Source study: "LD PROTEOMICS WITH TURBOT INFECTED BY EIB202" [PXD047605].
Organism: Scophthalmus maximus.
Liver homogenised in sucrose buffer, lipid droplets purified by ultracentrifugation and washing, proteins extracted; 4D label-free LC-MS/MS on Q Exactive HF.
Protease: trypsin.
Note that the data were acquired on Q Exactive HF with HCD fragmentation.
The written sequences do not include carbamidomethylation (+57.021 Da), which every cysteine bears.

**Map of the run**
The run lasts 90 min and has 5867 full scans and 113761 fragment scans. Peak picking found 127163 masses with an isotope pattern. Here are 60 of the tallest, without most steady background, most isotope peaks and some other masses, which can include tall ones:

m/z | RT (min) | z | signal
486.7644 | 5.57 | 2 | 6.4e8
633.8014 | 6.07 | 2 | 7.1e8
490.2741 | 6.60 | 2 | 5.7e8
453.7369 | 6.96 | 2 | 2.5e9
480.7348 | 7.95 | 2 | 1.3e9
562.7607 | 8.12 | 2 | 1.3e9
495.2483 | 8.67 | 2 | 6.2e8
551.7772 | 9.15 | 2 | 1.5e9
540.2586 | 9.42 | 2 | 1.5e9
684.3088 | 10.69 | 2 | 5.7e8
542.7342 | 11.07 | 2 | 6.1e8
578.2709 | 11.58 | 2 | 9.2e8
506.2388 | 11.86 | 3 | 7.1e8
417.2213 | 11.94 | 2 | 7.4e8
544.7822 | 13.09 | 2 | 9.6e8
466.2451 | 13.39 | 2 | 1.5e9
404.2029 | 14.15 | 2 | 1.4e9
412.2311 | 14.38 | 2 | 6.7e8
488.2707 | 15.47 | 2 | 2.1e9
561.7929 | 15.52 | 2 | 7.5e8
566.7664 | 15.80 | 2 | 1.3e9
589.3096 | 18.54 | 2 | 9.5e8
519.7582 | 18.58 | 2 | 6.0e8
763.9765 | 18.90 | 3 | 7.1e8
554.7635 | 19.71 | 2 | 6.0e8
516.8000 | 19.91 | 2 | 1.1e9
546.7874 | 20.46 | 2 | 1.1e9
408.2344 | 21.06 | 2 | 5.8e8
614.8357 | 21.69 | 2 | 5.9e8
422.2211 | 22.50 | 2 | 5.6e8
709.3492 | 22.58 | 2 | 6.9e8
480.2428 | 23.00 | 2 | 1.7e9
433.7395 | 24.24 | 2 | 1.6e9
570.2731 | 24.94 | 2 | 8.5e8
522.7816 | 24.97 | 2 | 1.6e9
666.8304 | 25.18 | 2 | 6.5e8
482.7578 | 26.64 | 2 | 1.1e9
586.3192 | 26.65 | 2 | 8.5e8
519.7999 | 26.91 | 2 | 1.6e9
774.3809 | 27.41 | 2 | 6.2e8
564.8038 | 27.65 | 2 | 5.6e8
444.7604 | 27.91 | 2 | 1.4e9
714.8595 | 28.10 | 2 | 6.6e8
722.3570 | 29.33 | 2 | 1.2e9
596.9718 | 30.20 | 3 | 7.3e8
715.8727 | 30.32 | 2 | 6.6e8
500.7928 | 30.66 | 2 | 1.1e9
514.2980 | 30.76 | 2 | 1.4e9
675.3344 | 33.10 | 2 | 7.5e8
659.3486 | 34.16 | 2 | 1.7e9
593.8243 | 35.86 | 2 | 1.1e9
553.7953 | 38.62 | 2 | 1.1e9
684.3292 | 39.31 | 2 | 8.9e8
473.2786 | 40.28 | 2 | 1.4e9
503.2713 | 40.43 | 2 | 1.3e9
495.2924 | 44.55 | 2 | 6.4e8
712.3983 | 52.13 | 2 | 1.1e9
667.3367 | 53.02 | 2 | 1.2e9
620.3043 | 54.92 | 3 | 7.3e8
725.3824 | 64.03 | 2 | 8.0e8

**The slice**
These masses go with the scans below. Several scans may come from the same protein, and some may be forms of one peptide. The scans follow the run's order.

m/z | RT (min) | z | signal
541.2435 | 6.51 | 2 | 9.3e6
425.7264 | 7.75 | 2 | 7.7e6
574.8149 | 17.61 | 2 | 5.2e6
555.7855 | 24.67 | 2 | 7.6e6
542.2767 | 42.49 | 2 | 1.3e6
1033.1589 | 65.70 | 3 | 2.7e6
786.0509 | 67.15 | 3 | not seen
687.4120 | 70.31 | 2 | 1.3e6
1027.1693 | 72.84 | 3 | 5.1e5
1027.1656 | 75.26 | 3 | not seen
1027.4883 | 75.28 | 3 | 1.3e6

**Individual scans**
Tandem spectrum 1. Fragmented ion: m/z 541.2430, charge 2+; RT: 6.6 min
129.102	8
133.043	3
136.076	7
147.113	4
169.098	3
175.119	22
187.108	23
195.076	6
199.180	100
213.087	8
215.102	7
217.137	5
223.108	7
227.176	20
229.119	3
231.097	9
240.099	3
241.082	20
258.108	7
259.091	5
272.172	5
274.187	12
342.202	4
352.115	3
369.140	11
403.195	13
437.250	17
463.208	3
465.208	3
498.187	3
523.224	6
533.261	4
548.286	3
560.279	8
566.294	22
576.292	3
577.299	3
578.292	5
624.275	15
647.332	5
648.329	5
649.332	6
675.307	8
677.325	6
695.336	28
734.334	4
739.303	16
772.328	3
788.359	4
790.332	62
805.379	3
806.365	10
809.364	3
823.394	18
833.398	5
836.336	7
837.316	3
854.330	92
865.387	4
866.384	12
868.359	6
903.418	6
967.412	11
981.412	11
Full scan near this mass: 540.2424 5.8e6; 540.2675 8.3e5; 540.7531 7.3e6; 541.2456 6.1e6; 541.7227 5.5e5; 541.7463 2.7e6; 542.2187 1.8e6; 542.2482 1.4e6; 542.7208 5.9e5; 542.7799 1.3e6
Suggested sequence: EEQEEYVR
Estimated confidence: high, 99%
Labelled peaks: y1 = 175.12; y2 = 274.19; y3 = 437.25; y4 = 566.29; y5 = 695.34; y6 = 823.39; b2 = 259.09; y4-H2O = 548.29; y5-H2O = 677.33; y6-H2O = 805.38; y6-NH3 = 806.37; y6-H2O++ = 403.20; b2-H2O = 241.08; b3-H2O = 369.14; b4-H2O = 498.19; a2 = 231.10; imm. Y = 136.08
Further peaks fit a co-eluting peptide: LIDDTNM(+15.99)SR [z=2] - b2 = 227.18; b3 = 342.20; y5 = 624.28; y6 = 739.30; y7 = 854.33; y8 = 967.41

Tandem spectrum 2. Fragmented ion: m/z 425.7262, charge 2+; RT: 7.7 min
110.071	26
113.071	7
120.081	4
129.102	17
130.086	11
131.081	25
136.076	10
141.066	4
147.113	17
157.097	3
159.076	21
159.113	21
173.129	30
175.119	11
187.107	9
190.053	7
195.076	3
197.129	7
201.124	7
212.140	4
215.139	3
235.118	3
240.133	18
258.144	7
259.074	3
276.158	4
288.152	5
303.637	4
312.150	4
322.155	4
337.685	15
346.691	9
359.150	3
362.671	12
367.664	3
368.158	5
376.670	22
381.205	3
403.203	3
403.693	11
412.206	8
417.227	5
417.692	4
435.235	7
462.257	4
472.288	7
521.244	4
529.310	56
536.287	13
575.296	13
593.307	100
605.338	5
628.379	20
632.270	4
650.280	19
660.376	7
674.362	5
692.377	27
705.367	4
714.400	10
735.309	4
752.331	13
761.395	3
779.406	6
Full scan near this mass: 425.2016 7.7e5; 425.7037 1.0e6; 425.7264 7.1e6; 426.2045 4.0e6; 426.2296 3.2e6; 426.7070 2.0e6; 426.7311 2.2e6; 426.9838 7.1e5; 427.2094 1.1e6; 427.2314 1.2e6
Suggested sequence: ASVGTLM(+15.99)R
Estimated confidence: high, 99%
Labelled peaks: y1 = 175.12; y2 = 322.16; y3 = 435.24; y4 = 536.29; y5 = 593.31; y6 = 692.38; y6++ = 346.69; y7 = 779.41; b2 = 159.08; b3 = 258.14; y3-H2O = 417.23; y4-CH4SO = 472.29; y5-CH4SO = 529.31; y5-H2O = 575.30; y5-H2O++ = 288.15; y6-CH4SO = 628.38; y6-H2O = 674.36; y6-H2O++ = 337.69; y7-H2O = 761.40; y7-H2O++ = 381.21; b2-H2O = 141.07; b3-H2O = 240.13; a2 = 131.08; int(VG-CO) = 129.10; int(VG) = 157.10; int(SV-CO) = 159.11; int(SV) = 187.11; int(TL-H2O) = 197.13; int(TL) = 215.14

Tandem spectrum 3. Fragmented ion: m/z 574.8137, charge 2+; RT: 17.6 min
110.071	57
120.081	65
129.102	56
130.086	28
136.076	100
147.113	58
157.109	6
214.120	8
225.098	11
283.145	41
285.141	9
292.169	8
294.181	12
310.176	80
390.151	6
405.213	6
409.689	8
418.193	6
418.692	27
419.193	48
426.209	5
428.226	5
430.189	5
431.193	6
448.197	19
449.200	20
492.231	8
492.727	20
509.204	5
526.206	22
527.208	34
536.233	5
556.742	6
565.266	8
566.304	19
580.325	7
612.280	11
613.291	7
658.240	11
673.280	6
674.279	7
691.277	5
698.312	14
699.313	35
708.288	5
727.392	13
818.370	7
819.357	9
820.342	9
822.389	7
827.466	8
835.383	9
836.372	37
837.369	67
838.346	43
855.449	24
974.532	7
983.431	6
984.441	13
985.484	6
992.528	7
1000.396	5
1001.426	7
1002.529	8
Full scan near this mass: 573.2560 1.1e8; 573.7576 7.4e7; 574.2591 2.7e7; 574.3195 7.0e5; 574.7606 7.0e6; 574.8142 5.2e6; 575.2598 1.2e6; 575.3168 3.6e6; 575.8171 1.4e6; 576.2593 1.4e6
Suggested sequence: RPPTAGFQFK
Estimated confidence: high, 99%
Labelled peaks: y1 = 147.11; y2 = 294.18; y9 = 992.53; b6 = 580.33; b7 = 727.39; b8 = 855.45; b8++ = 428.23; b9 = 1002.53; y1-H2O = 129.10; y1-NH3 = 130.09; y3-NH3 = 405.21; b9-NH3 = 985.48; p-NH3++ = 566.30; imm. F = 120.08

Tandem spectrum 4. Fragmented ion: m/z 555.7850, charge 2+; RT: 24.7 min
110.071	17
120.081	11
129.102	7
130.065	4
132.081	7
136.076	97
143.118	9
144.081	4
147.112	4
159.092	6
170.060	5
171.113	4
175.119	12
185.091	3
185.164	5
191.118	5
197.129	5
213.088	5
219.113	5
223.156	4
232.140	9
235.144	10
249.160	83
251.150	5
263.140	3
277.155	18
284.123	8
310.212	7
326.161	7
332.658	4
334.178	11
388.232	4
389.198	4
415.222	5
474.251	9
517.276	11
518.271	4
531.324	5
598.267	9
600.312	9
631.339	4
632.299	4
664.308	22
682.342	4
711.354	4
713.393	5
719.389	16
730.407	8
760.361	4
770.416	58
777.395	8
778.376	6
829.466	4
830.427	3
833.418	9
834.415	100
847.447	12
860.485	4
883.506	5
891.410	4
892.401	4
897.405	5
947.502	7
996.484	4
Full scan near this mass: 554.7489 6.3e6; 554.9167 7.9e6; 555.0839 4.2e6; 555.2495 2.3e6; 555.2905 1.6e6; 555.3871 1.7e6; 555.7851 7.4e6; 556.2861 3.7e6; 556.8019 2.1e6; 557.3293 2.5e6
Suggested sequence: YLGLM(+15.99)ENVR
Estimated confidence: high, 99%
Labelled peaks: y1 = 175.12; y3 = 388.23; y4 = 517.28; y5 = 664.31; y5++ = 332.66; y6 = 777.40; y6++ = 389.20; y7 = 834.42; y8 = 947.50; y8++ = 474.25; b2 = 277.16; b3 = 334.18; y5-CH4SO = 600.31; y6-CH4SO = 713.39; y6-NH3 = 760.36; y7-CH4SO = 770.42; y8-CH4SO = 883.51; a2 = 249.16; int(LG-CO) = 143.12; int(LG) = 171.11; imm. Y = 136.08

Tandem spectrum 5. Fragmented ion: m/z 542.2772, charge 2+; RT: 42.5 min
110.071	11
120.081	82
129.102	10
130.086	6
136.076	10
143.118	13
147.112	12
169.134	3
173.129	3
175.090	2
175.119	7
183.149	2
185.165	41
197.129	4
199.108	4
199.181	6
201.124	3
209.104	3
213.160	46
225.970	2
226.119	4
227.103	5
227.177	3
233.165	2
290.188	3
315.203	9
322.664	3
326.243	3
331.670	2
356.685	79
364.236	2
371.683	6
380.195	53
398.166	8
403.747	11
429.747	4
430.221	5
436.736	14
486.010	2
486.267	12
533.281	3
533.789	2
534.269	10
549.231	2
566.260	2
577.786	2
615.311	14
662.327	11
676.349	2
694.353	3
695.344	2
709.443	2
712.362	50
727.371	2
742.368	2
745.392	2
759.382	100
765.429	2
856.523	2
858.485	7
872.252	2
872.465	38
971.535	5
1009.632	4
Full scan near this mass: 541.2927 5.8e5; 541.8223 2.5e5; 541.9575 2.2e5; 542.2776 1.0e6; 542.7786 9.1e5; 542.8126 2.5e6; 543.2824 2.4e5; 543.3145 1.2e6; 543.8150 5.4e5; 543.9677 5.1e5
Suggested sequence: (-17.03)-QLFPEGNPAK
Estimated confidence: high, 99%
Labelled peaks: y1 = 147.11; y3 = 315.20; y5 = 486.27; y6 = 615.31; y7 = 712.36; y7++ = 356.69; y8++ = 430.22; y1-H2O = 129.10; y1-NH3 = 130.09; y2-NH3 = 201.12; y7-H2O = 694.35; a2 = 197.13; int(PEGN) = 398.17; int(PEGNPA) = 566.26; imm. F = 120.08
Further peaks fit a co-eluting peptide: LVLPQMVER [z=2] - y1 = 175.12; b2 = 213.16; b3 = 326.24; y4 = 534.27; y5 = 662.33; y6 = 759.38; y7 = 872.47; y8 = 971.54

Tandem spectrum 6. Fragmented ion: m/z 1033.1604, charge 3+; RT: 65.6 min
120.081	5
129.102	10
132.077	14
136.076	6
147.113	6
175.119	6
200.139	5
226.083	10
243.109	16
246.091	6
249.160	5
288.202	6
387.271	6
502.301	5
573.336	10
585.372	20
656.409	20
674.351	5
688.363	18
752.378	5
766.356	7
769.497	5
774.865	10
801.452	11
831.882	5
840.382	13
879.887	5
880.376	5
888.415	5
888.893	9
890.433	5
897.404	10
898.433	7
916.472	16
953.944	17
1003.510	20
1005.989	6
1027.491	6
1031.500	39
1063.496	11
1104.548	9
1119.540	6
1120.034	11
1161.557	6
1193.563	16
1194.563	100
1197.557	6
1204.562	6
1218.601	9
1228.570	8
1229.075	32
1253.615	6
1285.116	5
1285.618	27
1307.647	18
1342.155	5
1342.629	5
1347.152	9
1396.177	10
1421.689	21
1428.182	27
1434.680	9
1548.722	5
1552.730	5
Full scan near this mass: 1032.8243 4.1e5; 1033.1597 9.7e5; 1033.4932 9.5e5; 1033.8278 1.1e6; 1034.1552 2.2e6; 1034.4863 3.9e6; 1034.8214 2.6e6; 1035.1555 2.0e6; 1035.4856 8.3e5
Suggested sequence: NQNGILAM(+15.99)LDEECLRPGTVTDETFLDK at M+2
Estimated confidence: very low, 30%
Lower-ranked matches: NQN(+0.98)GILAM(+15.99)LDEECLRPGTVTDETFLDK at M+1 [very low, 30%]; none of these [low, 40%]
Labelled peaks (best match): y1 = 147.11; y6 = 752.38; y19++ = 1119.54; y21++ = 1228.57; y22++ = 1285.12; b2 = 243.11; y1-H2O = 129.10; b2-NH3 = 226.08; b11-H2O = 1197.56; imm. F = 120.08; y19++ isotope = 1120.03; y21++ isotope = 1229.08; y22++ isotope = 1285.62

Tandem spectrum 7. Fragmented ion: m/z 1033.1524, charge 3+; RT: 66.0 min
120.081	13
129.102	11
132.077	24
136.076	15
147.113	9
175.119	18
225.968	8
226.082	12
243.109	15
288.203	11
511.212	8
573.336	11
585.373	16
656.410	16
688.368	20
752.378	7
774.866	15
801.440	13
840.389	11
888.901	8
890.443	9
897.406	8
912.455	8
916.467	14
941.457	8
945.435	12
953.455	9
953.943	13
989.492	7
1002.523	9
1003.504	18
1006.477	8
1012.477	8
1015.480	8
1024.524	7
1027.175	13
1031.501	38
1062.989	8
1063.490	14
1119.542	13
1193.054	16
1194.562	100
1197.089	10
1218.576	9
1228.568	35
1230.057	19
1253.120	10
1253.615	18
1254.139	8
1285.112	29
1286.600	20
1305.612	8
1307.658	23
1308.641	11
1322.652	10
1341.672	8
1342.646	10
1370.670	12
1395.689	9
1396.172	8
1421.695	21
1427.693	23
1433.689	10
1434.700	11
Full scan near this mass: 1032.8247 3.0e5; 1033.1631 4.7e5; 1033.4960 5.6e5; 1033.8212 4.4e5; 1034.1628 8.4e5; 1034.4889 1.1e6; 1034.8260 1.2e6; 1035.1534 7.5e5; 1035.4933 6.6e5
Suggested sequence: NQN(+0.98)GILAM(+15.99)LDEECLRPGTVTDETFLDK at M+1
Estimated confidence: fairly high, 90%
Labelled peaks: y1 = 147.11; y6 = 752.38; y12 = 1322.65; y18++ = 1062.99; y19++ = 1119.54; y20++ = 1193.05; y21++ = 1228.57; y22++ = 1285.11; y23++ = 1341.67; y25++ = 1427.69; b2 = 243.11; b18++ = 1015.48; y1-H2O = 129.10; y12-NH3 = 1305.61; y22-CH4SO++ = 1253.12; y25-CH4SO++ = 1395.69; b2-NH3 = 226.08; b5-NH3 = 511.21; b18-H2O++ = 1006.48; imm. F = 120.08; y18++ isotope = 1063.49; y22-CH4SO++ isotope = 1253.62

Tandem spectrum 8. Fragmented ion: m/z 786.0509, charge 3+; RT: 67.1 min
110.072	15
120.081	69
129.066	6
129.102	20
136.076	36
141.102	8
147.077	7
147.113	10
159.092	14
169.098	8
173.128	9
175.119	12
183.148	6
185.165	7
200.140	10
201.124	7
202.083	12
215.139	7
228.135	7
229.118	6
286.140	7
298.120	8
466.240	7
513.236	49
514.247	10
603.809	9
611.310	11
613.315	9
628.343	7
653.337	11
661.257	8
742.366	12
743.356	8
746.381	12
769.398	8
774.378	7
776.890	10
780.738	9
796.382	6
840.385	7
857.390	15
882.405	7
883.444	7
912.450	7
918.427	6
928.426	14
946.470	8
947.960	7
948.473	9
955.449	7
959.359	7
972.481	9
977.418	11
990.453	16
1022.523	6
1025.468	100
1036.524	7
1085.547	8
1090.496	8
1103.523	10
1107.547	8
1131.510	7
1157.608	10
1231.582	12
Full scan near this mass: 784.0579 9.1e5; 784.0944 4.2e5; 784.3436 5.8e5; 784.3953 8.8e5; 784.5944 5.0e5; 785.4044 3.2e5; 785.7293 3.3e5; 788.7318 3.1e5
Suggested sequence: EGVEVLM(+15.99)TDLQVPADEFAYGR at M+1
Estimated confidence: fairly high, 90%
Labelled peaks: y1 = 175.12; y4 = 466.24; y5 = 613.32; y6 = 742.37; y7 = 857.39; y8 = 928.43; y9 = 1025.47; y9++ = 513.24; b3 = 286.14; b5 = 514.25; b7 = 774.38; b9 = 990.45; b10 = 1103.52; b11 = 1231.58; y16-H2O++ = 912.45; a7 = 746.38; int(PA-CO) = 141.10; int(PA) = 169.10; int(QV-CO) = 200.14; int(VE-CO) = 201.12; int(QV) = 228.14; int(VE) = 229.12; imm. F = 120.08; imm. Y = 136.08

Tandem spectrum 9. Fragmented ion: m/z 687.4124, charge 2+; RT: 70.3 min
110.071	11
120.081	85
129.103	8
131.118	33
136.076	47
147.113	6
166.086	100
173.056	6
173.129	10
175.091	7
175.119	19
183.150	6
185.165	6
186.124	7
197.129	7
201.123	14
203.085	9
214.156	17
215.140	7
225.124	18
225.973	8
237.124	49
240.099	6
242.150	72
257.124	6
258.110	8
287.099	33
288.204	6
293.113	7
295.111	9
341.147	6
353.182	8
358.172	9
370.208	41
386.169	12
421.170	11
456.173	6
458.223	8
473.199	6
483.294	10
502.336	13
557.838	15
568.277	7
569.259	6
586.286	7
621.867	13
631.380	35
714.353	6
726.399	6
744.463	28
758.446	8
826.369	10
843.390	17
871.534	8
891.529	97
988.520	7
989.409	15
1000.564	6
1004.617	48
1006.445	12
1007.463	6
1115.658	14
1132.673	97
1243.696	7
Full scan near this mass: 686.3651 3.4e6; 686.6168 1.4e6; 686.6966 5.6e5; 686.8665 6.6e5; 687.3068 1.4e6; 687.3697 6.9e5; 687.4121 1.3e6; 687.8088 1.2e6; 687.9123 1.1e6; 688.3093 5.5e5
Suggested sequence: LQQIFIELTLR
Estimated confidence: medium, 65%
Lower-ranked matches: LQQLFIELTLR [very low, 30%]
Labelled peaks (best match): y1 = 175.12; y2 = 288.20; y4 = 502.34; y5 = 631.38; y6 = 744.46; y7 = 891.53; y8 = 1004.62; y9 = 1132.67; b2 = 242.15; b3 = 370.21; b4 = 483.29; y9-NH3 = 1115.66; y9-H2O++ = 557.84; y10-NH3 = 1243.70; y10-H2O++ = 621.87; b2-NH3 = 225.12; b3-NH3 = 353.18; a2 = 214.16; int(LT-H2O) = 197.13; int(LT) = 215.14; int(QQ) = 257.12; imm. F = 120.08

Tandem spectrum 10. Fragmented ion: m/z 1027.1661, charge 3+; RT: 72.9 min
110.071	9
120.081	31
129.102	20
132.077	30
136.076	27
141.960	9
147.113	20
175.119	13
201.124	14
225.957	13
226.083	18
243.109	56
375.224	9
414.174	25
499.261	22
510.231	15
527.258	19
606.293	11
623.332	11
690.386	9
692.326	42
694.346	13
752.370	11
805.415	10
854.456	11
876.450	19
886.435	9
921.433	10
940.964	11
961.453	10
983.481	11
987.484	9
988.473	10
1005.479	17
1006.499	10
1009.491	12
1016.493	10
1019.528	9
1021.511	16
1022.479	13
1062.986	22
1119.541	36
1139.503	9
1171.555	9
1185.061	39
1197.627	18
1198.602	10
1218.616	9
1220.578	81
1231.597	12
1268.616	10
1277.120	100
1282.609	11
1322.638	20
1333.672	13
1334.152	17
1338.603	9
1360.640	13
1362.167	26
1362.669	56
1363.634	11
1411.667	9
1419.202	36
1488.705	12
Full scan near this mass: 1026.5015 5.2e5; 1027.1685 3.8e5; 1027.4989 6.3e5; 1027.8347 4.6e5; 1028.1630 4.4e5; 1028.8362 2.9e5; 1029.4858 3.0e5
Suggested sequence: NQNGILAMLDEECLRPGTVTDETFLDK
Estimated confidence: high, 99%
Labelled peaks: y1 = 147.11; y3 = 375.22; y5 = 623.33; y6 = 752.37; y12 = 1322.64; y15++ = 876.45; y16++ = 940.96; y17++ = 1005.48; y18++ = 1062.99; y19++ = 1119.54; y20++ = 1185.06; y21++ = 1220.58; y22++ = 1277.12; y23++ = 1333.67; y24++ = 1362.17; y25++ = 1419.20; b2 = 243.11; b4 = 414.17; b5 = 527.26; y1-H2O = 129.10; y22-NH3++ = 1268.62; b2-NH3 = 226.08; b5-NH3 = 510.23; b7-NH3 = 694.35; a5 = 499.26; int(TV) = 201.12; imm. F = 120.08; y24++ isotope = 1362.67

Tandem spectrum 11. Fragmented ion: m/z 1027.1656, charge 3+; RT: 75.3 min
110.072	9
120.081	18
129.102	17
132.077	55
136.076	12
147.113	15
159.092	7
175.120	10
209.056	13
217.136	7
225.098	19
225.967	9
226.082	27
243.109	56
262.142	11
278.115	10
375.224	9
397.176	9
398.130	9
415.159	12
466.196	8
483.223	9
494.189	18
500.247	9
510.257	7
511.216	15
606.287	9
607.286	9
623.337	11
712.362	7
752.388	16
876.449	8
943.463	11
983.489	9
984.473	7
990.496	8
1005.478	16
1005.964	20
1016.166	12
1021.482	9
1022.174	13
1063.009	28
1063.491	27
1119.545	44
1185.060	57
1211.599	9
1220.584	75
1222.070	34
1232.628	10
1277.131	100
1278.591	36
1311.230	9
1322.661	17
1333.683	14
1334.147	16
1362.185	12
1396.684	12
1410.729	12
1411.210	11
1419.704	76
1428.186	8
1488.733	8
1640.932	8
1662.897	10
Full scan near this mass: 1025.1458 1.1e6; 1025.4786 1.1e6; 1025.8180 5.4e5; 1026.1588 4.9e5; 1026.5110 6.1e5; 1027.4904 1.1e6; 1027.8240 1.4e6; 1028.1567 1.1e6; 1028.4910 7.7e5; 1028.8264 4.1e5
Same precursor as scan 10, but 2 min later. Shared peaks include scan 10's y17++, y18++, y19++, y20++, y21++, y22++, y23++ and y24++.
Suggested sequence: NQNGILAMLDEECLRPGTVTDETFLDK
Estimated confidence: high, 99%
Labelled peaks: y1 = 147.11; y2 = 262.14; y3 = 375.22; y5 = 623.34; y6 = 752.39; y12 = 1322.66; y15++ = 876.45; y17++ = 1005.48; y18++ = 1063.01; y19++ = 1119.55; y20++ = 1185.06; y21++ = 1220.58; y22++ = 1277.13; y23++ = 1333.68; y24++ = 1362.19; b2 = 243.11; y1-H2O = 129.10; y21-H2O++ = 1211.60; b2-H2O = 225.10; b2-NH3 = 226.08; p-NH3+++ = 1021.48; imm. F = 120.08

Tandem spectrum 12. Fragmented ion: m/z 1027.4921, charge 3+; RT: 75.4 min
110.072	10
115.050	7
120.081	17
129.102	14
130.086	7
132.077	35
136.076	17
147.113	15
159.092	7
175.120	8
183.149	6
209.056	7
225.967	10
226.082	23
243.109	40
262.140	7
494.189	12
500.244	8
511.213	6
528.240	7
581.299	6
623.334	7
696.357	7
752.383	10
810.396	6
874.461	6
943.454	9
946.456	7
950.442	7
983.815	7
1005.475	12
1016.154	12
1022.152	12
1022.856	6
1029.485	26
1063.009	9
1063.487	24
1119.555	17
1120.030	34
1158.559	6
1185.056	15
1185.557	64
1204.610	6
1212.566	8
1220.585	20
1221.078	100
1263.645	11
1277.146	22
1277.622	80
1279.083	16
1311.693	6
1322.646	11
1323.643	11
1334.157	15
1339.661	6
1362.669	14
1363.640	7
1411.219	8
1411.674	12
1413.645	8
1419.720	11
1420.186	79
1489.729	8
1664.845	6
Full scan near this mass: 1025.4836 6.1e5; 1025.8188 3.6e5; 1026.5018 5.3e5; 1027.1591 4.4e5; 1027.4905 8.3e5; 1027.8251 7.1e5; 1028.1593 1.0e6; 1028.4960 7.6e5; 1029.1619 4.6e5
Against scan 10, this peptide measures about 0.98 Da heavier. The peaks in common include that scan's y5, y6, y12, y17++, y18++, y19++, y20++ and y21++. Moved by the same mass: scan 10's b5 to 528.24.
Suggested sequence: NQN(+0.98)GILAMLDEECLRPGTVTDETFLDK
Estimated confidence: medium, 80%
Lower-ranked matches: none of these [very low, 20%]
Labelled peaks: y1 = 147.11; y2 = 262.14; y5 = 623.33; y6 = 752.38; y12 = 1322.65; y17++ = 1005.48; y18++ = 1063.01; y19++ = 1119.56; y20++ = 1185.06; y21++ = 1220.59; b2 = 243.11; b5 = 528.24; y1-H2O = 129.10; y1-NH3 = 130.09; y8-H2O = 950.44; b2-NH3 = 226.08; b5-NH3 = 511.21; a5 = 500.24; imm. F = 120.08; y12 isotope = 1323.64

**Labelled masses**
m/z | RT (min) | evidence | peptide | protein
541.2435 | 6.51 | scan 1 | EEQEEYVR | Unconventional myosin-Ib (A0A6A4S2A2)
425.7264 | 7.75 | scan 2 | ASVGTLM(+15.99)R | Unconventional myosin-Ib (A0A6A4S2A2)
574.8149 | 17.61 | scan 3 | RPPTAGFQFK | Unconventional myosin-Ib (A0A6A4S2A2)
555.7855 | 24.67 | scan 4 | YLGLM(+15.99)ENVR | Unconventional myosin-Ib (A0A6A4S2A2)
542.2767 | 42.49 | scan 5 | (-17.03)-QLFPEGNPAK | Unconventional myosin-Ib (A0A6A4S2A2)
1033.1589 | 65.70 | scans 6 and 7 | NQN(+0.98)GILAM(+15.99)LDEECLRPGTVTDETFLDK at M+1 | Unconventional myosin-Ib (A0A6A4S2A2)
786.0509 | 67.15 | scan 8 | EGVEVLM(+15.99)TDLQVPADEFAYGR at M+1 | Unconventional myosin-Ib (A0A6A4S2A2)
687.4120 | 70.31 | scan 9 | LQQIFIELTLR (I or L uncertain) | Unconventional myosin-Ib (A0A6A4S2A2)
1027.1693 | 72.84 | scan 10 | NQNGILAMLDEECLRPGTVTDETFLDK | Unconventional myosin-Ib (A0A6A4S2A2)
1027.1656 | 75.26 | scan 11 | NQNGILAMLDEECLRPGTVTDETFLDK | Unconventional myosin-Ib (A0A6A4S2A2)
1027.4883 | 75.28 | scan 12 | NQN(+0.98)GILAMLDEECLRPGTVTDETFLDK (uncertain) | Unconventional myosin-Ib (A0A6A4S2A2), if the peptide is right

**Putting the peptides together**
- Scans 1, 2, 3, 4, 5, 7, 8, 9, 10 and 11: 8 peptides of Unconventional myosin-Ib (F2P81_021092, A0A6A4S2A2). These scans cover residues 429-447, 470-496, 570-579, 584-601, 636-644 and 680-700 of its 1187 residues. Scans 6 and 12 may belong here too.